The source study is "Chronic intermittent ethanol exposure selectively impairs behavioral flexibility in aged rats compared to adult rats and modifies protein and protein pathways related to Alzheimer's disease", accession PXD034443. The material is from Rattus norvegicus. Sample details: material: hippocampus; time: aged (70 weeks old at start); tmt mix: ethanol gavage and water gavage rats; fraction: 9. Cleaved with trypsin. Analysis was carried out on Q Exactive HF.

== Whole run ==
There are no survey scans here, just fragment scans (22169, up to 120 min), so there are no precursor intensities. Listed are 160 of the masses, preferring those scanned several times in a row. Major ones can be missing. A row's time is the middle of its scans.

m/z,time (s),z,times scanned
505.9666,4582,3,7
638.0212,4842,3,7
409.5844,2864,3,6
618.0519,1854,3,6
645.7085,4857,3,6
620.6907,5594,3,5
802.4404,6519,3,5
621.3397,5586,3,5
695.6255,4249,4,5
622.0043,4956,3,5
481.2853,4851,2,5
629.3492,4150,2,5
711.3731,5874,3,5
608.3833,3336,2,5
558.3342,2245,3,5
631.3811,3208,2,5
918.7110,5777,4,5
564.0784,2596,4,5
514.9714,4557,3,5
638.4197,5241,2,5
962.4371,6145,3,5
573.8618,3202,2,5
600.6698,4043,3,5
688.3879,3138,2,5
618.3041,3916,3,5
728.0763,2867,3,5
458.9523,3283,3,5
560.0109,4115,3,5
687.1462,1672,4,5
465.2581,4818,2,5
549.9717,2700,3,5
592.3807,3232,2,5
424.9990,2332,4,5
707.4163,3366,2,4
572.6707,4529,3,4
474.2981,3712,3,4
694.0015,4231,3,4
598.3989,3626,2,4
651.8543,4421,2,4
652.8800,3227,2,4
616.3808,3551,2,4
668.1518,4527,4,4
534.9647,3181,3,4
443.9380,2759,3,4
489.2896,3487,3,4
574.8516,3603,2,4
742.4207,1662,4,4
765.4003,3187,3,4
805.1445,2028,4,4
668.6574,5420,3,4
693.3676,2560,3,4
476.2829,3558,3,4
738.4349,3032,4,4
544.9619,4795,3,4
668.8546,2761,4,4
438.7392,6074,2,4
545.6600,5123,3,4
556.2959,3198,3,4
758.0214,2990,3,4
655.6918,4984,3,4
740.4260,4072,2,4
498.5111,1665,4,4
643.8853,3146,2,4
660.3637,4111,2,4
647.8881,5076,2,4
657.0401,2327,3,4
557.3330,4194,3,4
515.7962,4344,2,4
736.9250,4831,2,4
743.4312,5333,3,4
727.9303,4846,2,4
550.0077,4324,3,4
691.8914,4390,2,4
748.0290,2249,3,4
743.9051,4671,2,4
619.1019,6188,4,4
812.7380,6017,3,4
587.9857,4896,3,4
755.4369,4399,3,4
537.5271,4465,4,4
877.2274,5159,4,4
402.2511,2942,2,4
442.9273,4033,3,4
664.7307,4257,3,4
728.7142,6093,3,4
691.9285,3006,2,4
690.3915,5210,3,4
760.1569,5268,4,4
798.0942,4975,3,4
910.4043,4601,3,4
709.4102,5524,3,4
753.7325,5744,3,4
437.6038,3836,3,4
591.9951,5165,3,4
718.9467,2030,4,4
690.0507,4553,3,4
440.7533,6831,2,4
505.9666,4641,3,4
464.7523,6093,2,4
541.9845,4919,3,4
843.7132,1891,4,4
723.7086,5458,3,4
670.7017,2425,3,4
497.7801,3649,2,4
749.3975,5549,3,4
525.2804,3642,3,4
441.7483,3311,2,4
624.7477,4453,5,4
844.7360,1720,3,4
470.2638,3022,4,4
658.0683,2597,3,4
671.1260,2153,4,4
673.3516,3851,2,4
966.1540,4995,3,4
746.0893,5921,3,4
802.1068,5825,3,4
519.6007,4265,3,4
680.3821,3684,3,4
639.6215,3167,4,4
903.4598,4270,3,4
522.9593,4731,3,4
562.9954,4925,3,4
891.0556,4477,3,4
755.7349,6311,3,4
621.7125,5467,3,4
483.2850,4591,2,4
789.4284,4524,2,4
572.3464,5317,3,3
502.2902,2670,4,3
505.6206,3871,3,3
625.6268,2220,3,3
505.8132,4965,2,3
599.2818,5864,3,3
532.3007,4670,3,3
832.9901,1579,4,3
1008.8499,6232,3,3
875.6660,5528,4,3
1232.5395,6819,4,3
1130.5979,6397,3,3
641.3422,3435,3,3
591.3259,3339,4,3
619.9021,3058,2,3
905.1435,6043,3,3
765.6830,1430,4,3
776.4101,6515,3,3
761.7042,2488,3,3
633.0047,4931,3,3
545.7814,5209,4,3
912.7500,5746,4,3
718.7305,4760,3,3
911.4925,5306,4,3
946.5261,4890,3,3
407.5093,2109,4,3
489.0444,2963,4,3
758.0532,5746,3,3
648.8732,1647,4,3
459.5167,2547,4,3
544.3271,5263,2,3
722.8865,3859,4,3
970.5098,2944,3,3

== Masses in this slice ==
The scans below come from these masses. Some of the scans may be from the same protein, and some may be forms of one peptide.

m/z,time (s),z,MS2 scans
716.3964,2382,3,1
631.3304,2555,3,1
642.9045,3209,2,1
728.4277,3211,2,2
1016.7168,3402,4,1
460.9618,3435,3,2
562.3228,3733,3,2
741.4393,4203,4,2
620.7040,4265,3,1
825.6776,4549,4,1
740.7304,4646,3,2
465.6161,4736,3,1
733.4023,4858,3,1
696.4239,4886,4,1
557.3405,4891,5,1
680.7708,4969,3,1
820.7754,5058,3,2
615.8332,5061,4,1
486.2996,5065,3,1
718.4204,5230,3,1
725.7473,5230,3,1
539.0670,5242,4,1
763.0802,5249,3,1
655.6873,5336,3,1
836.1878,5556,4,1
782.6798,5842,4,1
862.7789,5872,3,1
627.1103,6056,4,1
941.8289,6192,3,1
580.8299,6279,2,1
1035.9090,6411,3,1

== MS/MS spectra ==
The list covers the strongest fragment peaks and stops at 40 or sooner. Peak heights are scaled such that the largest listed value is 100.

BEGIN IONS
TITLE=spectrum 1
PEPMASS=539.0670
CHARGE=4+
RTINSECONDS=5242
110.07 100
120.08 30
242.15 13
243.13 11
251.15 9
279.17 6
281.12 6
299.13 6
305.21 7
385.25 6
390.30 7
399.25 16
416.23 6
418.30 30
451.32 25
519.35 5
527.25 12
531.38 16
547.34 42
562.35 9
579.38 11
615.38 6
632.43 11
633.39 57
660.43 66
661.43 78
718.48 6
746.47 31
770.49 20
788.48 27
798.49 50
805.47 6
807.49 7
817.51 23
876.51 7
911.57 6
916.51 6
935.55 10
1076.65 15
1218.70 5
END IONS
First choice: (+304.21)-ILEQFPGGSIDLQK(+304.21)
Match confidence: near certain, 99%
Protein: Ethylmalonyl-CoA decarboxylase (Echdc1, Q6AYG5)
Fragment ions:
660.43 → b3
418.30 → b1
120.08 → immonium F
788.48 → b4
451.32 → y1
531.38 → b2
527.25 → int(PGGSID)
632.43 → a3
579.38 → y2
935.55 → b5
562.35 → y2-NH3
390.30 → a1
305.21 → cleaved tag
807.49 → y4
299.13 → int(PGGS)
1218.70 → y9

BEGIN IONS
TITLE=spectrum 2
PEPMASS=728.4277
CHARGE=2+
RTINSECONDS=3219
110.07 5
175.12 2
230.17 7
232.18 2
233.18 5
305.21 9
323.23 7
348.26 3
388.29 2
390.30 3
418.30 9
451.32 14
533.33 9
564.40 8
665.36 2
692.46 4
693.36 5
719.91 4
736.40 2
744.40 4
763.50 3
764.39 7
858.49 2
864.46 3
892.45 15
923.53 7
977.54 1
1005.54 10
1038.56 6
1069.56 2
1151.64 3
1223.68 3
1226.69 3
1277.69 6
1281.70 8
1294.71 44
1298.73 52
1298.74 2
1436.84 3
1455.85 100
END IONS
First choice: (+304.21)-LDC(+57.02)AQLK(+304.21)
Match confidence: near certain, 99%
Protein: 2',3'-cyclic-nucleotide 3'-phosphodiesterase (Cnp, P13233)
Fragment ions:
1455.85 → precursor
892.45 → b5
451.32 → y1
1005.54 → b6
533.33 → b2
305.21 → cleaved tag
418.30 → b1
564.40 → y2
923.53 → y5
764.39 → b4
1038.56 → y6
693.36 → b3
692.46 → y3
719.91 → precursor-NH3(2+)
390.30 → a1
763.50 → y4
864.46 → a5
736.40 → a4
665.36 → a3
977.54 → a6

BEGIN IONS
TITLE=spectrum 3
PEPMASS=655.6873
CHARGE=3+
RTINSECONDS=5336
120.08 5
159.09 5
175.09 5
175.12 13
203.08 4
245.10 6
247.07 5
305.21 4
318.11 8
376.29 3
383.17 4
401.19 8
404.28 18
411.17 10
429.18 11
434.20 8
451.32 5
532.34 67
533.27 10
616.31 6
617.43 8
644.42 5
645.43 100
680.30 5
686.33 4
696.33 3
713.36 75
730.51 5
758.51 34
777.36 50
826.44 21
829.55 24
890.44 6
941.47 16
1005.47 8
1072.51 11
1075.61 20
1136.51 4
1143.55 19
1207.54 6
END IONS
First choice: (+304.21)-VQLIAMDLPM(+15.99)VSGDR
Match confidence: near certain, 99%
Protein: Sodium channel protein type 3 subunit alpha (Scn3a, P08104) (or a close relative)
Fragment ions:
645.43 → b3
713.36 → y7-CH4SO
532.34 → b2
777.36 → y7
758.51 → b4
829.55 → b5
826.44 → y8-CH4SO
1075.61 → b7
1143.55 → y11-CH4SO
404.28 → b1
941.47 → y9-CH4SO
175.12 → y1
1072.51 → y10-CH4SO
533.27 → y5
318.11 → int(AMD)
1005.47 → y9
434.20 → y4
617.43 → a3
616.31 → y6-CH4SO
890.44 → y8
245.10 → int(PM(+15.99))
1207.54 → y11
680.30 → y6
247.07 → int(MD)
730.51 → a4
175.09 → int(AM-CO)
305.21 → cleaved tag
1136.51 → y10
203.08 → int(AM)
376.29 → a1

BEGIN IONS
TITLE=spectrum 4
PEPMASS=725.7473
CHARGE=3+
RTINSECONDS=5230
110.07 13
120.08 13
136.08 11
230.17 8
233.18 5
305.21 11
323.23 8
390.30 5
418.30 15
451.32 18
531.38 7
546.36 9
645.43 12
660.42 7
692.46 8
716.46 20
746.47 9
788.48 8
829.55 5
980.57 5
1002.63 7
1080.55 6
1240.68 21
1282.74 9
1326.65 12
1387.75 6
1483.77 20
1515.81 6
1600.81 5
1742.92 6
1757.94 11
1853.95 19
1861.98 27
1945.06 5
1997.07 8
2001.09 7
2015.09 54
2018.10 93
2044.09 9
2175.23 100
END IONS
Relative to scan 1, the neutral mass is about 21.98 Da heavier. The peaks in common include scan 1's b1, b2, b3, b4 and y1. Shifted by that mass: scan 1's y9 to 1240.68.
First choice: (+304.21)-ILEQFPGGSIDLQK(+304.21) and a sodium ion in place of a proton (+21.982 Da), position not fixed by the fragments
Match confidence: very likely, 90%
Protein: Ethylmalonyl-CoA decarboxylase (Echdc1, Q6AYG5)
Fragment ions:
2175.23 → precursor
1240.68 → y9
1483.77 → b11
451.32 → y1
418.30 → b1
120.08 → immonium F
305.21 → cleaved tag
1757.94 → y13
788.48 → b4
692.46 → y3
660.42 → b3
531.38 → b2
1515.81 → y11
1387.75 → y10
390.30 → a1

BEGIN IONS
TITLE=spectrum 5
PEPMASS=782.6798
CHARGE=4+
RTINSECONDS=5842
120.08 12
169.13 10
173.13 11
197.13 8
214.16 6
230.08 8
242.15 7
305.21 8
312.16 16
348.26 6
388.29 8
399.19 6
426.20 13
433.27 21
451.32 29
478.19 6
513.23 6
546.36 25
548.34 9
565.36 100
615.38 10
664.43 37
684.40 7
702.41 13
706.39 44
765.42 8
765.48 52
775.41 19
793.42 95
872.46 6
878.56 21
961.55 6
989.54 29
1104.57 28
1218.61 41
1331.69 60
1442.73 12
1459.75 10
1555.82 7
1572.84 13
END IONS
First choice: (+304.21)-QLC(+57.02)SPVDNIQIFTNDSLLTVNK(+304.21)
Match confidence: near certain, 99%
Protein: ubiquitinyl hydrolase 1 (Usp24, A0A8I6A2B7)
Fragment ions:
565.36 → y2
793.42 → b4
1331.69 → b9
765.48 → y4
706.39 → b3
1218.61 → b8
664.43 → y3
989.54 → b6
451.32 → y1
1104.57 → b7
546.36 → b2
433.27 → b1
878.56 → y5
775.41 → b4-H2O
312.16 → int(PVD)
426.20 → int(PVDN)
1572.84 → b11
1442.73 → b10-NH3
120.08 → immonium F
1459.75 → b10
169.13 → int(PV-CO)
548.34 → y2-NH3
765.42 → a4
230.08 → int(DN)
305.21 → cleaved tag
197.13 → int(PV)
242.15 → int(IQ)
1555.82 → b11-NH3
961.55 → a6
478.19 → int(FTND)
214.16 → int(IQ-CO)
872.46 → b5-H2O
399.19 → int(SPVD)

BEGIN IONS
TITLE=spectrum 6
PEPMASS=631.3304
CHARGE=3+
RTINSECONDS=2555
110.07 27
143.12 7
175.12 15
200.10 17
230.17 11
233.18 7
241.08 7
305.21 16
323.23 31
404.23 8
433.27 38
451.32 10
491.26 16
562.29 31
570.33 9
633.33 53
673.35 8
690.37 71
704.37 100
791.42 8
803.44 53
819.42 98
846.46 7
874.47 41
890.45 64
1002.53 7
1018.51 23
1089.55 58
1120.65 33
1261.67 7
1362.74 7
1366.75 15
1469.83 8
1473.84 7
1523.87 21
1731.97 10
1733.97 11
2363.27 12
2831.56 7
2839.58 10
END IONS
First choice: (+304.21)-QQEEAQAVAAASAASR
Match confidence: near certain, 99%
Protein: Sodium channel protein type 3 subunit alpha (Scn3a, P08104)
Fragment ions:
704.37 → y8
819.42 → b4
690.37 → b3
890.45 → b5
1089.55 → b7
633.33 → y7
803.44 → y9
874.47 → y10
433.27 → b1
562.29 → y6
1018.51 → b6
200.10 → int(AQ)
305.21 → cleaved tag
491.26 → y5
175.12 → y1
673.35 → b3-NH3
404.23 → y4
791.42 → a4
1002.53 → y11

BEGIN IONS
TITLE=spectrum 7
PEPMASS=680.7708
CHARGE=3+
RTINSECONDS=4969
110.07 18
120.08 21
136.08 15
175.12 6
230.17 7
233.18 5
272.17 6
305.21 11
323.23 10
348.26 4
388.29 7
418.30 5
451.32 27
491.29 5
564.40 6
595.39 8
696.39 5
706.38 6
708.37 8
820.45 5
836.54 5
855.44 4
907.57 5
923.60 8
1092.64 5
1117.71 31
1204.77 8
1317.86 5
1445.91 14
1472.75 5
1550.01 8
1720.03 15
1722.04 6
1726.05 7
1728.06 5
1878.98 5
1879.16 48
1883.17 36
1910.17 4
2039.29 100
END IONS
First choice: (+304.21)-WK(+304.21)PLALQPLIPR
Match confidence: near certain, 99%
Protein: Connector enhancer of kinase suppressor of ras 2 (Cnksr2, Q9Z1T4)
Fragment ions:
1117.71 → y10
1445.91 → b7
305.21 → cleaved tag
1204.77 → b5
923.60 → b2
1550.01 → y11
595.39 → y5
175.12 → y1
272.17 → y2
1317.86 → b6
491.29 → b1
907.57 → y8
836.54 → y7

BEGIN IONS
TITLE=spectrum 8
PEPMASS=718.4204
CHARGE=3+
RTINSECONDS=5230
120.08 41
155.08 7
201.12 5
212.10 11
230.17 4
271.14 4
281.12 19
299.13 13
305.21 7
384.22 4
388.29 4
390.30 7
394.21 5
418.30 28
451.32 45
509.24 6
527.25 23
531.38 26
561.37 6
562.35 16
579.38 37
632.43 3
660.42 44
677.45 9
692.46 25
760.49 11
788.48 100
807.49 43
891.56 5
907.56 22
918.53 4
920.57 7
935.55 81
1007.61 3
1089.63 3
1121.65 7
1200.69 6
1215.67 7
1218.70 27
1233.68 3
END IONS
The same neutral mass as scan 1, in a different charge state and at about the same time. The peaks in common include that scan's b2, b3, b4, b5, y1, y2, y4 and y9.
First choice: (+304.21)-ILEQFPGGSIDLQK(+304.21)
Match confidence: near certain, 99%
Protein: Ethylmalonyl-CoA decarboxylase (Echdc1, Q6AYG5)
Fragment ions:
788.48 → b4
935.55 → b5
451.32 → y1
660.42 → b3
807.49 → y4
120.08 → immonium F
579.38 → y2
418.30 → b1
1218.70 → y9
531.38 → b2
692.46 → y3
527.25 → int(PGGSID)
907.56 → a5
562.35 → y2-NH3
299.13 → int(PGGS)
212.10 → int(PGG)
760.49 → a4
920.57 → y5
305.21 → cleaved tag
390.30 → a1
1215.67 → b9-H2O
155.08 → int(PG)
1121.65 → y8
1200.69 → y9-H2O
561.37 → y2-H2O
201.12 → int(SI)
918.53 → b5-NH3
1007.61 → y6
1089.63 → b7
1233.68 → b9
632.43 → a3

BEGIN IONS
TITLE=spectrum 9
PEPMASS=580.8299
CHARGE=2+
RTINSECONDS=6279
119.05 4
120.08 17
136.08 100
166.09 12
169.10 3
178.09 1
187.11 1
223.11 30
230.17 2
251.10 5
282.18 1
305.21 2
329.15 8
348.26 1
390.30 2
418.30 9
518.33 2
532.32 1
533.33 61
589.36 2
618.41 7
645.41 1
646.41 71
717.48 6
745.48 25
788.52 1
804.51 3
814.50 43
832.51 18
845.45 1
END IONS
First choice: (+304.21)-LDLVSYF
Match confidence: near certain, 99%
Protein: 2',3'-cyclic-nucleotide 3'-phosphodiesterase (Cnp, P13233)
Fragment ions:
136.08 → immonium Y
646.41 → b3
533.33 → b2
814.50 → b5-H2O
223.11 → int(SY-CO)
745.48 → b4
832.51 → b5
120.08 → immonium F
166.09 → y1
418.30 → b1
329.15 → y2
618.41 → a3
717.48 → a4
251.10 → int(SY)
169.10 → int(VS-H2O)
804.51 → a5
305.21 → cleaved tag
390.30 → a1
187.11 → int(VS)

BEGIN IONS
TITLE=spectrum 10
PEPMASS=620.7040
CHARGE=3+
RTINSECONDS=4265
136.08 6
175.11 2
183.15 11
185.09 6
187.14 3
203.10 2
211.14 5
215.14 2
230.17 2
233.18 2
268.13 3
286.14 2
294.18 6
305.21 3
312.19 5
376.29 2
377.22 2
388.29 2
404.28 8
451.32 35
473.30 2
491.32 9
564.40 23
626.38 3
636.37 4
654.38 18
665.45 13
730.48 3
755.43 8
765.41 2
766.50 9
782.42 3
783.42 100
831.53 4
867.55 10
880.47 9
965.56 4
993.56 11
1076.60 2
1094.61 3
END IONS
First choice: (+304.21)-VSYEPITTTLK(+304.21)
Match confidence: near certain, 99%
Protein: Sodium channel protein type 3 subunit alpha (Scn3a, P08104) (or a close relative)
Fragment ions:
783.42 → b4
451.32 → y1
564.40 → y2
654.38 → b3
665.45 → y3
183.15 → int(PI-CO)
993.56 → b6
867.55 → y5
491.32 → b2
880.47 → b5
766.50 → y4
404.28 → b1
755.43 → a4
294.18 → int(PIT-H2O)
136.08 → immonium Y
185.09 → int(TT-H2O)
312.19 → int(PIT)
211.14 → int(PI)
636.37 → b3-H2O
965.56 → a6
1094.61 → b7
305.21 → cleaved tag
626.38 → a3
187.14 → int(IT-CO)
473.30 → b2-H2O
175.11 → int(TT-CO)
1076.60 → b7-H2O
215.14 → int(IT)
203.10 → int(TT)
765.41 → b4-H2O
376.29 → a1

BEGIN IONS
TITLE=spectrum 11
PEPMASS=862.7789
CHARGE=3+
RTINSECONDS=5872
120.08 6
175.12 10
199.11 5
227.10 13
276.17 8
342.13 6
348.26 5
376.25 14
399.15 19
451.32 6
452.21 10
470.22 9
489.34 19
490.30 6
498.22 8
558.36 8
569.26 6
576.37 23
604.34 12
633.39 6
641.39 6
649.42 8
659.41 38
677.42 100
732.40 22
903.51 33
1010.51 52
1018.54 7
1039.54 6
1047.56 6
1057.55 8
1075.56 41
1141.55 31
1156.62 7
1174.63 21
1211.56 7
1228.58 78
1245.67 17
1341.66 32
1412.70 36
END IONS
First choice: (+304.21)-ALSTPEN(+0.98)GVALSMFMQNTLTR
Match confidence: near certain, 99%
Protein: Ethylmalonyl-CoA decarboxylase (Echdc1, Q6AYG5)
Fragment ions:
677.42 → b4
1228.58 → y10
1010.51 → y8
1075.56 → b8
659.41 → b4-H2O
1412.70 → y12
903.51 → b6
1341.66 → y11
1141.55 → y9
576.37 → b3
732.40 → y6
1174.63 → b9
399.15 → int(PEN(+0.98)G)
489.34 → b2
1245.67 → b10
376.25 → b1
227.10 → int(PE)
604.34 → y5
175.12 → y1
558.36 → b3-H2O
649.42 → a4
276.17 → y2
1057.55 → b8-H2O
498.22 → int(PEN(+0.98)GV)
1211.56 → y10-NH3
1156.62 → b9-H2O
1018.54 → b7
120.08 → immonium F
569.26 → int(PEN(+0.98)GVA)
342.13 → int(PEN(+0.98))
490.30 → y4
1047.56 → a8
199.11 → int(TP)
348.26 → a1

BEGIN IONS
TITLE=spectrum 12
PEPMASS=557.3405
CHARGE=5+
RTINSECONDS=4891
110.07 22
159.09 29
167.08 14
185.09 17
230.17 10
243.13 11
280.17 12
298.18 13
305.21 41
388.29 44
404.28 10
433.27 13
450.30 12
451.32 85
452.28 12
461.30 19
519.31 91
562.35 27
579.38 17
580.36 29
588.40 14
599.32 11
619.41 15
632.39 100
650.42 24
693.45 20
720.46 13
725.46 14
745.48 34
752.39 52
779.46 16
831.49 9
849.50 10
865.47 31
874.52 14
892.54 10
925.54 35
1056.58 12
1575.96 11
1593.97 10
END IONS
First choice: (+304.21)-VDIIETSVK(+304.21)PSILEAQK(+304.21)
Match confidence: near certain, 99%
Protein: Elongator complex protein 1 (Elp1, Q8VHU4)
Fragment ions:
632.39 → b3
519.31 → b2
451.32 → y1
305.21 → cleaved tag
745.48 → b4
562.35 → y2-NH3
650.42 → y3
579.38 → y2
185.09 → int(PS)
779.46 → y4
619.41 → int(SVK(+304.21))
874.52 → b5
167.08 → int(PS-H2O)
720.46 → int(TSVK(+304.21))
298.18 → int(PSI)
280.17 → int(PSI-H2O)
1575.96 → b9-H2O
243.13 → int(IE)
404.28 → b1
1593.97 → b9
892.54 → y5

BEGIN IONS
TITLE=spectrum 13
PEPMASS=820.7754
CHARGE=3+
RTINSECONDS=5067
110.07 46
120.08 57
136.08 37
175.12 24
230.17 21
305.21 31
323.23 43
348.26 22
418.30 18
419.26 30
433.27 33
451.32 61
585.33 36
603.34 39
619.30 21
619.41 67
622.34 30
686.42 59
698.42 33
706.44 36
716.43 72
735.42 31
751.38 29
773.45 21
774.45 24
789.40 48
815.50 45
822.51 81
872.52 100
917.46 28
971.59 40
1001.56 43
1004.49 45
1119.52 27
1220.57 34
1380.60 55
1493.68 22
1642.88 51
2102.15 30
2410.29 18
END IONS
First choice: (+304.21)-GAPGVSIDMNITYMSPAK(+304.21)
Match confidence: very likely, 90%
Protein: Acyl-coenzyme A thioesterase 13 (Acot13, A6KLF5)
Fragment ions:
619.41 → y3
451.32 → y1
686.42 → b5
1001.56 → b8
136.08 → immonium Y
706.44 → y4
433.27 → b2
305.21 → cleaved tag
773.45 → b6

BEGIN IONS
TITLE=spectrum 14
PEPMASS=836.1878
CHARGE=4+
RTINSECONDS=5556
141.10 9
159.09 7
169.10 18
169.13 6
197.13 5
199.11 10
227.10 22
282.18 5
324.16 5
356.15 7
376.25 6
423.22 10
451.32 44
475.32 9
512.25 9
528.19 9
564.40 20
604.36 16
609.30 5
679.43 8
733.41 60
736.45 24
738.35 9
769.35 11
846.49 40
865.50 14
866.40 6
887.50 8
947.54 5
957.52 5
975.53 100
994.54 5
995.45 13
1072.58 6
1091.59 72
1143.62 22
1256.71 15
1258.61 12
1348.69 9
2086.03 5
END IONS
First choice: (+304.21)-AVEELEPAIPEPVWEGAEPEEGDIK(+304.21)
Match confidence: near certain, 99%
Protein: KN motif and ankyrin repeat domains 4 (Kank4, D4A6X3)
Fragment ions:
975.53 → b6
1091.59 → y7
733.41 → b4
451.32 → y1
846.49 → b5
736.45 → y4
1143.62 → b8
227.10 → int(EP)
564.40 → y2
169.10 → int(PA)
604.36 → b3
1256.71 → b9
865.50 → y5
423.22 → int(PEPV)
199.11 → int(EP-CO)
528.19 → int(PEEGD)
475.32 → b2
141.10 → int(PA-CO)
1348.69 → y10
512.25 → int(EPVW)
738.35 → int(PEPVWE)
679.43 → y3
356.15 → int(EPE)
159.09 → immonium W
376.25 → b1
1072.58 → b7
169.13 → int(PV-CO)
282.18 → int(PAI)
957.52 → b6-H2O
947.54 → a6
2086.03 → y16
609.30 → int(PEPVW)
324.16 → int(PEP)
994.54 → y6
197.13 → int(PV)

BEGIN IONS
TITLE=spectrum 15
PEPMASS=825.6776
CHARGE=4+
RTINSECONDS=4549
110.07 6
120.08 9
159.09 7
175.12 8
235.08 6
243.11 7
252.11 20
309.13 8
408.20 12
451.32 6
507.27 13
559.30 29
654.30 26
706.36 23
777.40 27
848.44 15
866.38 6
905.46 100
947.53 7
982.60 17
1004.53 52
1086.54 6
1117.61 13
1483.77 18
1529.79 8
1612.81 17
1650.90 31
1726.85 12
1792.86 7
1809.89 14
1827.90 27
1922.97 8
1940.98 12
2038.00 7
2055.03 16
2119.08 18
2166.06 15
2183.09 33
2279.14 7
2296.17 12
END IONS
First choice: NHGVVM(+15.99)PDANK(+304.21)ENTLNQLVGAAFGAAGQR
Match confidence: near certain, 98%
Protein: Methylmalonate-semialdehyde/malonate-semialdehyde dehydrogenase [acylating], mitochondrial (Aldh6a1, Q02253)
Fragment ions:
905.46 → y10
1004.53 → y11
2183.09 → b17
559.30 → y6
777.40 → y8
1827.90 → b14
654.30 → b6
706.36 → y7
252.11 → b2
1483.77 → b11
2119.08 → b17-CH4SO
1612.81 → b12
2055.03 → b16
2166.06 → b17-NH3
848.44 → y9
1809.89 → b14-H2O
507.27 → b5
1117.61 → y12
2296.17 → b18
1940.98 → b15
408.20 → b4
1726.85 → b13
120.08 → immonium F
1922.97 → b15-H2O
309.13 → b3
175.12 → y1
2038.00 → b16-NH3
243.11 → int(NQ)
2279.14 → b18-NH3
235.08 → b2-NH3
110.07 → immonium H
866.38 → b8

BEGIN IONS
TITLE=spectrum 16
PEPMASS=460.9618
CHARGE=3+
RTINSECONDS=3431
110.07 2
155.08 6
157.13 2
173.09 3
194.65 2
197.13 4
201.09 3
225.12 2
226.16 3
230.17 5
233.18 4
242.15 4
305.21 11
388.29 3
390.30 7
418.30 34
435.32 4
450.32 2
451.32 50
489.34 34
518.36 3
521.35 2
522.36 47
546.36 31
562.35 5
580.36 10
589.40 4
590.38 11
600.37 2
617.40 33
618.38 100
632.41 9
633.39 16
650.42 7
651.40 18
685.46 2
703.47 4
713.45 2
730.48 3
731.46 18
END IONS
First choice: (+304.21)-LAELQAK(+304.21)
Match confidence: near certain, 98%
Protein: Programmed cell death protein 5 (rCG_53732, A6JAC4)
Fragment ions:
618.38 → b3
451.32 → y1
522.36 → y2
489.34 → b2
418.30 → b1
731.46 → b4
633.39 → y3-NH3
590.38 → a3
305.21 → cleaved tag
632.41 → y3-H2O
390.30 → a1
650.42 → y3
703.47 → a4
242.15 → int(LQ)
226.16 → y1(2+)
201.09 → int(AE)
173.09 → int(AE-CO)
713.45 → b4-H2O
600.37 → b3-H2O

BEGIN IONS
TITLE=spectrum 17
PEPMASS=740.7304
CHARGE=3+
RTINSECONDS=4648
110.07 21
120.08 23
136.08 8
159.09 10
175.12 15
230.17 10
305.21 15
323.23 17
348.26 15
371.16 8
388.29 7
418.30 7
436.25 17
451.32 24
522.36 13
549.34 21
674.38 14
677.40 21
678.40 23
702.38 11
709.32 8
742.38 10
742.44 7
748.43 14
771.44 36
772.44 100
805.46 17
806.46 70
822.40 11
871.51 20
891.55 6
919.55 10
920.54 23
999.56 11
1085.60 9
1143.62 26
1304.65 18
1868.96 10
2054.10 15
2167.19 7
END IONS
First choice: (+304.21)-MLQAGLC(+57.02)GSQVPSGEILR
Match confidence: near certain, 99%
Protein: Elongator complex protein 1 (Elp1, Q8VHU4)
Fragment ions:
771.44 → y7
549.34 → b2
677.40 → b3
436.25 → b1
805.46 → b5
175.12 → y1
305.21 → cleaved tag
748.43 → b4
674.38 → y6
1085.60 → y10
371.16 → int(PSGE)

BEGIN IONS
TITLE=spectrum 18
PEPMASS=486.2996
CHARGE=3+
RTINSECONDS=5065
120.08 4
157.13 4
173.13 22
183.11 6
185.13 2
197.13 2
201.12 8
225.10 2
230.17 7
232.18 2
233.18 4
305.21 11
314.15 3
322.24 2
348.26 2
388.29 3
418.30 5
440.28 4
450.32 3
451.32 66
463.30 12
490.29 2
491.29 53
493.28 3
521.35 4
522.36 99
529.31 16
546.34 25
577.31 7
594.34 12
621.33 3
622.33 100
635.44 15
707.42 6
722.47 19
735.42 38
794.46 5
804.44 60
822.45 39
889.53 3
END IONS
First choice: (+304.21)-WMLSLAK(+304.21)
Match confidence: near certain, 99%
Protein: 2',3'-cyclic-nucleotide 3'-phosphodiesterase (Cnp, P13233)
Fragment ions:
622.33 → b2
522.36 → y2
451.32 → y1
804.44 → b4-H2O
491.29 → b1
822.45 → b4
735.42 → b3
173.13 → int(LS-CO)
722.47 → y4
635.44 → y3
463.30 → a1
594.34 → a2
305.21 → cleaved tag
201.12 → int(LS)
183.11 → int(LS-H2O)
707.42 → a3
794.46 → a4
157.13 → int(LA-CO)
185.13 → int(LA)

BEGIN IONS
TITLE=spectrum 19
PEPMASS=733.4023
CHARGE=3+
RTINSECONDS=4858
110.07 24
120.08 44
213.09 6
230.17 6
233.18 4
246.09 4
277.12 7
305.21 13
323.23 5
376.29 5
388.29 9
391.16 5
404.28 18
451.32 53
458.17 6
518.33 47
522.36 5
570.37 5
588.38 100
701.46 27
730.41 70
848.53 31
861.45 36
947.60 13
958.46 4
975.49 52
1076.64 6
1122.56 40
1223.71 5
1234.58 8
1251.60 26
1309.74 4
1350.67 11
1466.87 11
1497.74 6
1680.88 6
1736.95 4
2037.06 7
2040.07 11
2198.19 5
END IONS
First choice: (+304.21)-VNPDMNFEVFIHK(+304.21)
Match confidence: near certain, 99%
Protein: Ras-related GTP-binding protein (Rragc, Q0D2L6)
Fragment ions:
588.38 → y2
730.41 → b4
451.32 → y1
975.49 → b6
518.33 → b2
120.08 → immonium F
1122.56 → b7
861.45 → b5
848.53 → y4
701.46 → y3
1251.60 → b8
110.07 → immonium H
404.28 → b1
947.60 → y5
305.21 → cleaved tag
1350.67 → b9
1234.58 → b8-NH3
277.12 → int(FE)
1497.74 → b10
213.09 → int(PD)
458.17 → int(NPDM)
1680.88 → y11
1076.64 → y6
2198.19 → precursor
376.29 → a1
1223.71 → y7
570.37 → y2-H2O
391.16 → int(NFE)
958.46 → b6-NH3
246.09 → int(MN)

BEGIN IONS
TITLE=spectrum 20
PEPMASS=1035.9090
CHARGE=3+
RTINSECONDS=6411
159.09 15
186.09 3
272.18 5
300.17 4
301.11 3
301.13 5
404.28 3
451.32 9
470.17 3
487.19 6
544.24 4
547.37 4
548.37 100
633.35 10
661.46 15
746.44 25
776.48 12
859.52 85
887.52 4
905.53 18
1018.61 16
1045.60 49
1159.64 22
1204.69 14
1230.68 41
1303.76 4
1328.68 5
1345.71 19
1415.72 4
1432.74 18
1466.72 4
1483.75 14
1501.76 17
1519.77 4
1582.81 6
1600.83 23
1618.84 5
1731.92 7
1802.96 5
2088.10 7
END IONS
First choice: (+304.21)-VNDLLWNADSSVLAVWLEDLPK(+304.21)
Match confidence: near certain, 99%
Protein: Elongator complex protein 1 (Elp1, Q8VHU4)
Fragment ions:
548.37 → y2
859.52 → b5
1045.60 → b6
1230.68 → b8
746.44 → b4
1600.83 → b12-H2O
1159.64 → b7
1345.71 → b9
905.53 → y5
1432.74 → b10
1501.76 → b11-H2O
1018.61 → y6
159.09 → immonium W
661.46 → y3
1204.69 → y7
776.48 → y4
633.35 → b3
451.32 → y1
2088.10 → b16
1731.92 → b13
487.19 → int(WNAD)
1618.84 → b12
301.13 → int(WN)
1328.68 → b9-NH3
1802.96 → b14
272.18 → int(LW-CO)
544.24 → int(WLED)
1519.77 → b11
1303.76 → y8
300.17 → int(LW)
1415.72 → b10-NH3
887.52 → y5-H2O
404.28 → b1
301.11 → int(NAD)
186.09 → int(NA)

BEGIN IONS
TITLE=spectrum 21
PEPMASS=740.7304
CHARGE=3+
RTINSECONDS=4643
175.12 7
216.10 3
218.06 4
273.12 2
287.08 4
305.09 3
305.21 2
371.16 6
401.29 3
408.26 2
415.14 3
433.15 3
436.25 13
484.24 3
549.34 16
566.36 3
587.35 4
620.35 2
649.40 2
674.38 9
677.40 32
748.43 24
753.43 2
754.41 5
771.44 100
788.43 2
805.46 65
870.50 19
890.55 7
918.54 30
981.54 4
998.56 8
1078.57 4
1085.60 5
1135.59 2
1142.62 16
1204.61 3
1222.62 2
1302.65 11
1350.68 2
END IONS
The same precursor as scan 17 and at about the same time. The peaks in common include scan 17's b2, b3, b4, b5, y1, y6, y7 and y10.
First choice: (+304.21)-MLQAGLC(+57.02)GSQVPSGEILR
Match confidence: near certain, 99%
Protein: Elongator complex protein 1 (Elp1, Q8VHU4)
Fragment ions:
771.44 → y7
805.46 → b5
677.40 → b3
918.54 → b6
748.43 → b4
870.50 → y8
1142.62 → y11
549.34 → b2
436.25 → b1
1302.65 → y12
674.38 → y6
998.56 → y9
175.12 → y1
890.55 → a6
371.16 → int(PSGE)
754.41 → y7-NH3
1085.60 → y10
1078.57 → b7
218.06 → int(C(+57.02)G)
287.08 → int(C(+57.02)GS-H2O)
587.35 → y5
981.54 → y9-NH3
401.29 → y3
305.09 → int(C(+57.02)GS)
433.15 → int(C(+57.02)GSQ)
484.24 → int(PSGEI)
1204.61 → b9-H2O
216.10 → int(SQ)
649.40 → a3
788.43 → b5-NH3
1222.62 → b9
408.26 → a1
273.12 → int(GSQ)
305.21 → cleaved tag
1350.68 → b10
753.43 → y7-H2O
1135.59 → b8

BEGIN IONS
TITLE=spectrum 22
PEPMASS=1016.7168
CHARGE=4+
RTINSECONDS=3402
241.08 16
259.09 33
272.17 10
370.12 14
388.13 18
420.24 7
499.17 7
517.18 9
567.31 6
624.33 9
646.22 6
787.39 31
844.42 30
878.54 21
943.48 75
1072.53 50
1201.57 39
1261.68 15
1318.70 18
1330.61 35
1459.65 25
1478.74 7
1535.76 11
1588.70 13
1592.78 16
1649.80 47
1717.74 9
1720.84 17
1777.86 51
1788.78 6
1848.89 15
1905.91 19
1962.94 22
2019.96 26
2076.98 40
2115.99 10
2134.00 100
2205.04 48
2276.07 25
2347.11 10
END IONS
First choice: (+304.21)-DFGYGVEEEEEEAAAGGGGGAGAGGGC(+57.02)GPGGGDSSK(+304.21)PR
Match confidence: near certain, 99%
Protein: Ras-related GTP-binding protein (Rragc, Q0D2L6)
Fragment ions:
2134.00 → y23
943.48 → b6
1777.86 → y17
1072.53 → b7
2205.04 → y24
1649.80 → y15
2076.98 → y22
1201.57 → b8
1330.61 → b9
259.09 → int(EE)
787.39 → b4
844.42 → b5
2019.96 → y21
2276.07 → y25
1459.65 → b10
1962.94 → y20
878.54 → y5
1905.91 → y19
1318.70 → y11
388.13 → int(EEE)
1720.84 → y16
241.08 → int(EE-H2O)
1592.78 → y14
1848.89 → y18
1261.68 → y10
370.12 → int(EEE-H2O)
1588.70 → b11
1535.76 → y13
272.17 → y2
2347.11 → y26
2115.99 → y23-H2O
517.18 → int(EEEE)
624.33 → b3
1717.74 → b12
1478.74 → y12
420.24 → b1
1788.78 → b13
567.31 → b2

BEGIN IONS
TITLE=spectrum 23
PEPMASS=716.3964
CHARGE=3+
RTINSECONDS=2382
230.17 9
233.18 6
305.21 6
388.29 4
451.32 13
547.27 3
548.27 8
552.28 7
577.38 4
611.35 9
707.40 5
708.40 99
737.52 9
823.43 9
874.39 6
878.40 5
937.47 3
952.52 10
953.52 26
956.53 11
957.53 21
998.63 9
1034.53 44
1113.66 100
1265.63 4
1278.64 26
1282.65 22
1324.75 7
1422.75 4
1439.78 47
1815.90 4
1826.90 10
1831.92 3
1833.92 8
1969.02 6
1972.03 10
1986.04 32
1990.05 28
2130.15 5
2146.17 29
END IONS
First choice: (+304.21)-K(+304.21)FNDPNDPC(+57.02)K(+304.21)
Match confidence: near certain, 99%
Protein: ATP-dependent RNA helicase SUPV3L1, mitochondrial (Supv3l1, Q5EBA1)
Fragment ions:
1113.66 → b4
708.40 → y3
1439.78 → b7
1034.53 → y6
451.32 → y1
611.35 → y2
823.43 → y4
998.63 → b3
737.52 → b1
1324.75 → b6
305.21 → cleaved tag
1422.75 → b7-NH3
937.47 → y5

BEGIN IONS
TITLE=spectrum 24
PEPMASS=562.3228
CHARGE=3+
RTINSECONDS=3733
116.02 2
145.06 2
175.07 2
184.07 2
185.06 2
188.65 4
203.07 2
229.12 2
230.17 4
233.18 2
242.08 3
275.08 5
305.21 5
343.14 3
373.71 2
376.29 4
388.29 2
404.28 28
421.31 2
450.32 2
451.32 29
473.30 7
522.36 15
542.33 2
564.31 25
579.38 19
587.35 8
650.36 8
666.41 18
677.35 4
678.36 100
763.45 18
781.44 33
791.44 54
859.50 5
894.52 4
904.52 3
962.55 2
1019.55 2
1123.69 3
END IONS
First choice: (+304.21)-VC(+57.02)NLIDSGAK(+304.21)
Match confidence: near certain, 99%
Protein: Methylmalonate-semialdehyde/malonate-semialdehyde dehydrogenase [acylating], mitochondrial (Aldh6a1, Q02253)
Fragment ions:
678.36 → b3
791.44 → b4
781.44 → y5
451.32 → y1
404.28 → b1
564.31 → b2
579.38 → y3
666.41 → y4
763.45 → a4
522.36 → y2
650.36 → a3
305.21 → cleaved tag
275.08 → int(C(+57.02)N)
376.29 → a1
894.52 → y6
904.52 → b5
145.06 → int(SG)
229.12 → int(ID)
185.06 → int(DS-H2O)
175.07 → int(DS-CO)
1019.55 → b6
203.07 → int(DS)

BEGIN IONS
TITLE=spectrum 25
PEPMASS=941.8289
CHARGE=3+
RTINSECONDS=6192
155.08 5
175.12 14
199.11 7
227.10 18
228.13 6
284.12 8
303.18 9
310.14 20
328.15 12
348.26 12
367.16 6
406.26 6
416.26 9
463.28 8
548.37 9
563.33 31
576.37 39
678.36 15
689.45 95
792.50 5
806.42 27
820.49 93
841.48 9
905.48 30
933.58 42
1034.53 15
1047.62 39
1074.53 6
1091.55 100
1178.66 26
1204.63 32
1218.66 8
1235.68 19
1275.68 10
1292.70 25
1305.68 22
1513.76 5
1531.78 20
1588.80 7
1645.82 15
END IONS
First choice: (+304.21)-TGILMLNMGGPETLGEVQDFLQR
Match confidence: near certain, 99%
Protein: Ferrochelatase (Fech, A0A8I6GEM4)
Fragment ions:
1091.55 → y9
689.45 → b4
820.49 → b5
933.58 → b6
1047.62 → b7
576.37 → b3
1204.63 → y10
563.33 → y4
905.48 → y7
806.42 → y6
1178.66 → b8
1292.70 → b10
1305.68 → y11
1531.78 → y13
310.14 → int(PET-H2O)
1235.68 → b9
227.10 → int(PE)
678.36 → y5
1645.82 → y15
1034.53 → y8
175.12 → y1
328.15 → int(PET)
1275.68 → b10-NH3
548.37 → a3
303.18 → y2
416.26 → y3
1218.66 → b9-NH3
284.12 → int(GPE)
463.28 → b2
199.11 → int(PE-CO)
1588.80 → y14
228.13 → int(LN)
406.26 → b1
1074.53 → y9-NH3
792.50 → a5
155.08 → int(GP)
1513.76 → y13-H2O

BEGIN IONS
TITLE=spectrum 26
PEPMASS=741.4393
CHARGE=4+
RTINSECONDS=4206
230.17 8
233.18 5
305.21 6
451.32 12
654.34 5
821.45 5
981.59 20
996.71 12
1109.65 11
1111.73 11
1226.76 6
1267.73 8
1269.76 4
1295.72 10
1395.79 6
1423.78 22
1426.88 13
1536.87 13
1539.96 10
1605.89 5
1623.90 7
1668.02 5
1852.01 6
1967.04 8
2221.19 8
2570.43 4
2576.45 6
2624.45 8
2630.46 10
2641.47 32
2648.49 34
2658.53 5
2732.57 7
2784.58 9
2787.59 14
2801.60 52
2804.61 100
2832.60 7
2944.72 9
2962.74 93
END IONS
First choice: (+304.21)-EK(+304.21)N(+0.98)QWQLSLDDLK(+304.21)K(+304.21)
Match confidence: near certain, 98%
Protein: 2',3'-cyclic-nucleotide 3'-phosphodiesterase (Cnp, P13233)
Fragment ions:
2962.74 → precursor
1423.78 → b6
981.59 → b3
1426.88 → y7
1536.87 → b7
451.32 → y1
996.71 → y3
1111.73 → y4
1109.65 → b4
1539.96 → y8
1295.72 → b5
1267.73 → a5
1967.04 → b11
1623.90 → b8
1226.76 → y5
1395.79 → a6
305.21 → cleaved tag
1852.01 → b10
1605.89 → b8-H2O
1668.02 → y9

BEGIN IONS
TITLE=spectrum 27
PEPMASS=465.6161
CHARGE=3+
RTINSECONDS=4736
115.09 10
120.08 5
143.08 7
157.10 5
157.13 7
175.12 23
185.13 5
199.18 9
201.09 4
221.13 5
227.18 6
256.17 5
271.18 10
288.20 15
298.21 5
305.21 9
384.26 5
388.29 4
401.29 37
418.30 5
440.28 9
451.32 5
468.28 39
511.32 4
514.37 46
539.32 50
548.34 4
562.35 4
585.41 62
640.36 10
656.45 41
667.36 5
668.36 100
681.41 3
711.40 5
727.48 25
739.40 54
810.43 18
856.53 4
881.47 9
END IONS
First choice: (+304.21)-YAEAAALLIR
Match confidence: near certain, 99%
Protein: Trafficking protein particle complex subunit 8 (Trappc8, F1M9W9)
Fragment ions:
668.36 → b3
585.41 → y5
739.40 → b4
539.32 → b2
514.37 → y4
656.45 → y6
468.28 → b1
401.29 → y3
727.48 → y7
175.12 → y1
810.43 → b5
288.20 → y2
271.18 → y2-NH3
115.09 → int(AA-CO)
640.36 → a3
199.18 → int(LL-CO)
440.28 → a1
881.47 → b6
305.21 → cleaved tag
157.13 → int(AL-CO)
143.08 → int(AA)
227.18 → int(LL)
185.13 → int(AL)
711.40 → a4
384.26 → y3-NH3
256.17 → int(AAL)
298.21 → int(ALL)
511.32 → a2
201.09 → int(AE)
856.53 → y8

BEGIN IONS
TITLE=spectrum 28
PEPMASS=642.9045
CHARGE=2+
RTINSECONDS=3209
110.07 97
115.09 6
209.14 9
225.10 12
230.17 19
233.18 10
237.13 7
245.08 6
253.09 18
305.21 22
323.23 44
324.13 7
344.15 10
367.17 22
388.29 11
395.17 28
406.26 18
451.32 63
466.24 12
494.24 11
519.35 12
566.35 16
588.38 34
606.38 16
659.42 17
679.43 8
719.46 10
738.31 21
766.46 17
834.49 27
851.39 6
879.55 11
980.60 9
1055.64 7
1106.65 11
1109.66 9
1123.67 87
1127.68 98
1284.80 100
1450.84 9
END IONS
First choice: unassigned

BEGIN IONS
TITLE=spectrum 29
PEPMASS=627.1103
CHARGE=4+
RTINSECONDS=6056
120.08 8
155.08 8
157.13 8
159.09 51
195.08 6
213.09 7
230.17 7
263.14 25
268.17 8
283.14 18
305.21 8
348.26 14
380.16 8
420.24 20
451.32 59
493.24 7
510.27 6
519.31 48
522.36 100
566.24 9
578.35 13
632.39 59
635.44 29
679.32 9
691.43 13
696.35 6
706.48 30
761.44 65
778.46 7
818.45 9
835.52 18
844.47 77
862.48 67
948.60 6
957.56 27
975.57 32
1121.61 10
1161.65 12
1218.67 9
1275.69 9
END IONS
First choice: (+304.21)-DVLETLWGGPANLEAIAK(+304.21)
Match confidence: near certain, 99%
Protein: Ethylmalonyl-CoA decarboxylase (Echdc1, Q6AYG5)
Fragment ions:
522.36 → y2
844.47 → b5-H2O
862.48 → b5
761.44 → b4
451.32 → y1
632.39 → b3
159.09 → immonium W
519.31 → b2
975.57 → b6
706.48 → y4
635.44 → y3
957.56 → b6-H2O
420.24 → b1
283.14 → int(PAN)
835.52 → y5
1161.65 → b7
1218.67 → b8
1275.69 → b9
155.08 → int(GP)
305.21 → cleaved tag
948.60 → y6

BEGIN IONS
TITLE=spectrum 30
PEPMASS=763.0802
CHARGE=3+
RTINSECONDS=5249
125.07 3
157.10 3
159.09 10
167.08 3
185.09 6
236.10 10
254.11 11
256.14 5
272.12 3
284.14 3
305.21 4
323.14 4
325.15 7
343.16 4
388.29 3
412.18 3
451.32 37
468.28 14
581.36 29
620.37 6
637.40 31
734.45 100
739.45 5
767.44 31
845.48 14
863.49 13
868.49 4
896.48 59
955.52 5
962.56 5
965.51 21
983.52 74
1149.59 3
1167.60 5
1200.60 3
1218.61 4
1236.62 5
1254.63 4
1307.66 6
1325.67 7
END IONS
First choice: (+304.21)-YLWESPSSAVEPWK(+304.21)
Match confidence: near certain, 99%
Protein: Elongator complex protein 1 (Elp1, Q8VHU4)
Fragment ions:
734.45 → y3
983.52 → b5
896.48 → b4
451.32 → y1
637.40 → y2
767.44 → b3
581.36 → b2
965.51 → b5-H2O
468.28 → b1
845.48 → y4-H2O
863.49 → y4
254.11 → int(SPS-H2O)
159.09 → immonium W
1325.67 → b9
185.09 → int(SP)
620.37 → y2-NH3
1307.66 → b9-H2O
955.52 → a5
256.14 → int(PW-CO)
1236.62 → b8-H2O
1167.60 → b7
739.45 → a3
962.56 → y5
305.21 → cleaved tag
343.16 → int(PSSA)
868.49 → a4
1254.63 → b8
272.12 → int(SPS)
284.14 → int(PW)
157.10 → int(SP-CO)
1149.59 → b7-H2O
167.08 → int(SP-H2O)

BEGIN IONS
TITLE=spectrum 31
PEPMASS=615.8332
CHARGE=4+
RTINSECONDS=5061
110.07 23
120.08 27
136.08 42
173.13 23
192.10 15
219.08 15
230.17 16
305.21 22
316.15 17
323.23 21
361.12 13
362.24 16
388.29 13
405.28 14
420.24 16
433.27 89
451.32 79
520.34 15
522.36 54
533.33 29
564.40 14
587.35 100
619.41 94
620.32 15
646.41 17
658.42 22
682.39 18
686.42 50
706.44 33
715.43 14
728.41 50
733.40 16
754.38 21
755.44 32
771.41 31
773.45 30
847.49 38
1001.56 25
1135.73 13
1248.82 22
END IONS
Same neutral mass as scan 13, at another charge and at about the same time. The peaks in common include that scan's b2, b5, b6, b8, y1, y3 and y4.
First choice: (+304.21)-GAPGVSIDMNITYMSPAK(+304.21)
Match confidence: near certain, 99%
Protein: Acyl-coenzyme A thioesterase 13 (Acot13, A6KLF5)
Fragment ions:
587.35 → b4
619.41 → y3
433.27 → b2
451.32 → y1
522.36 → y2
686.42 → b5
136.08 → immonium Y
706.44 → y4
755.44 → b6-H2O
773.45 → b6
1001.56 → b8
305.21 → cleaved tag
658.42 → a5
316.15 → int(SID)
362.24 → b1
219.08 → int(MS)
405.28 → a2
361.12 → int(DMN)

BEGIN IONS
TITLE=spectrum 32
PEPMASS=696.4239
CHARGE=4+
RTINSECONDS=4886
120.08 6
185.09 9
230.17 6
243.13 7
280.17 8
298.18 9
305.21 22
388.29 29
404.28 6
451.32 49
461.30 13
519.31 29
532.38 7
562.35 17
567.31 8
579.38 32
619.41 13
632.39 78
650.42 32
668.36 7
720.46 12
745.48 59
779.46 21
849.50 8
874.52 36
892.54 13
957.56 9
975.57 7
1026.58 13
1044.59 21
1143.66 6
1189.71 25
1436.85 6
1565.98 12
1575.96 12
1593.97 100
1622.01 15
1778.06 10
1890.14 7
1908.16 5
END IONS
The same neutral mass as scan 12, in a different charge state and at about the same time. Recurring here: scan 12's b4, b5, b9, y1, y2, y3, y4 and y5.
First choice: (+304.21)-VDIIETSVK(+304.21)PSILEAQK(+304.21)
Match confidence: near certain, 99%
Protein: Elongator complex protein 1 (Elp1, Q8VHU4)
Fragment ions:
1593.97 → b9
632.39 → b3
745.48 → b4
451.32 → y1
874.52 → b5
650.42 → y3
579.38 → y2
519.31 → b2
1189.71 → y8
305.21 → cleaved tag
779.46 → y4
1044.59 → b7-H2O
562.35 → y2-NH3
1622.01 → y9
619.41 → int(SVK(+304.21))
892.54 → y5
1575.96 → b9-H2O
1565.98 → a9
720.46 → int(TSVK(+304.21))
1778.06 → b11
298.18 → int(PSI)
957.56 → b6-H2O
185.09 → int(PS)
280.17 → int(PSI-H2O)
975.57 → b6
243.13 → int(IE)
532.38 → int(VK(+304.21))
404.28 → b1
1143.66 → b8-H2O

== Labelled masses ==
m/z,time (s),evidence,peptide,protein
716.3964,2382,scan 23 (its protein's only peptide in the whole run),(+304.21)-K(+304.21)FNDPNDPC(+57.02)K(+304.21),Supv3l1 (rests on one peptide)
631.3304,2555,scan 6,(+304.21)-QQEEAQAVAAASAASR,Scn3a
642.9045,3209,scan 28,unknown,-
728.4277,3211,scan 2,(+304.21)-LDC(+57.02)AQLK(+304.21),Cnp
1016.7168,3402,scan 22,(+304.21)-DFGYGVEEEEEEAAAGGGGGAGAGGGC(+57.02)GPGGGDSSK(+304.21)PR,Rragc
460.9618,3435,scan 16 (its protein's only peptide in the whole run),(+304.21)-LAELQAK(+304.21),Programmed cell death protein 5 (A6JAC4) (rests on one peptide)
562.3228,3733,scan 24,(+304.21)-VC(+57.02)NLIDSGAK(+304.21),Aldh6a1
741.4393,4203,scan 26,(+304.21)-EK(+304.21)N(+0.98)QWQLSLDDLK(+304.21)K(+304.21),Cnp
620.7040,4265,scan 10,(+304.21)-VSYEPITTTLK(+304.21),Scn3a (or a close relative)
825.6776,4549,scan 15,NHGVVM(+15.99)PDANK(+304.21)ENTLNQLVGAAFGAAGQR,Aldh6a1
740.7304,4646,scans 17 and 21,(+304.21)-MLQAGLC(+57.02)GSQVPSGEILR,Elp1
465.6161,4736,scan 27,(+304.21)-YAEAAALLIR,Trappc8
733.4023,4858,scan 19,(+304.21)-VNPDMNFEVFIHK(+304.21),Rragc
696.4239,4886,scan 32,(+304.21)-VDIIETSVK(+304.21)PSILEAQK(+304.21),Elp1
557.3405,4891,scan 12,(+304.21)-VDIIETSVK(+304.21)PSILEAQK(+304.21),Elp1
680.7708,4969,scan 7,(+304.21)-WK(+304.21)PLALQPLIPR,Cnksr2
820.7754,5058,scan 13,(+304.21)-GAPGVSIDMNITYMSPAK(+304.21),Acot13
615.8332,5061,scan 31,(+304.21)-GAPGVSIDMNITYMSPAK(+304.21),Acot13
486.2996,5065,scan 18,(+304.21)-WMLSLAK(+304.21),Cnp
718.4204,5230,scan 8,(+304.21)-ILEQFPGGSIDLQK(+304.21),Echdc1
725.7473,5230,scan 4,(+304.21)-ILEQFPGGSIDLQK(+304.21) + a sodium ion in place of a proton (+21.982 Da) (site open),Echdc1
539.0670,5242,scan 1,(+304.21)-ILEQFPGGSIDLQK(+304.21),Echdc1
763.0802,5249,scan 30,(+304.21)-YLWESPSSAVEPWK(+304.21),Elp1
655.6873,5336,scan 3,(+304.21)-VQLIAMDLPM(+15.99)VSGDR,Scn3a (or a close relative)
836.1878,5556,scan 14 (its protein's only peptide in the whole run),(+304.21)-AVEELEPAIPEPVWEGAEPEEGDIK(+304.21),Kank4 (rests on one peptide)
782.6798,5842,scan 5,(+304.21)-QLC(+57.02)SPVDNIQIFTNDSLLTVNK(+304.21),Usp24
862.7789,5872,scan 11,(+304.21)-ALSTPEN(+0.98)GVALSMFMQNTLTR,Echdc1
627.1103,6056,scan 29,(+304.21)-DVLETLWGGPANLEAIAK(+304.21),Echdc1
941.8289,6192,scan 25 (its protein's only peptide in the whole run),(+304.21)-TGILMLNMGGPETLGEVQDFLQR,Fech (rests on one peptide)
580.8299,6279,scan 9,(+304.21)-LDLVSYF,Cnp
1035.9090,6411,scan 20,(+304.21)-VNDLLWNADSSVLAVWLEDLPK(+304.21),Elp1

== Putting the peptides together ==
- Scans 1, 4, 8, 11 and 29: 3 peptides of Ethylmalonyl-CoA decarboxylase (Echdc1, Q6AYG5). These scans cover residues 38-51, 114-134 and 276-293 of its 299 residues.
- Scans 2, 9, 18 and 26: 4 peptides of 2',3'-cyclic-nucleotide 3'-phosphodiesterase (Cnp, P13233). These scans cover residues 155-175, 235-241 and 379-385 of its 420 residues.
- Scans 3, 6 and 10: 3 peptides of Sodium channel protein type 3 subunit alpha (Scn3a, P08104). These scans cover residues 455-470, 1783-1797 and 1837-1847 of its 1951 residues. 2 of the peptides could also come from a close relative.
- Scans 12, 17, 20, 21, 30 and 32: 4 peptides of Elongator complex protein 1 (Elp1, Q8VHU4). These scans cover residues 289-310, 580-593, 671-688 and 1101-1117 of its 1331 residues.
- Scans 15 and 24: 2 peptides of Methylmalonate-semialdehyde/malonate-semialdehyde dehydrogenase [acylating], mitochondrial (Aldh6a1, Q02253). These scans cover residues 288-316 and 367-376 of its 535 residues.
- Scans 19 and 22: 2 peptides of Ras-related GTP-binding protein (Rragc, Q0D2L6). These scans cover residues 25-62 and 166-178 of its 398 residues.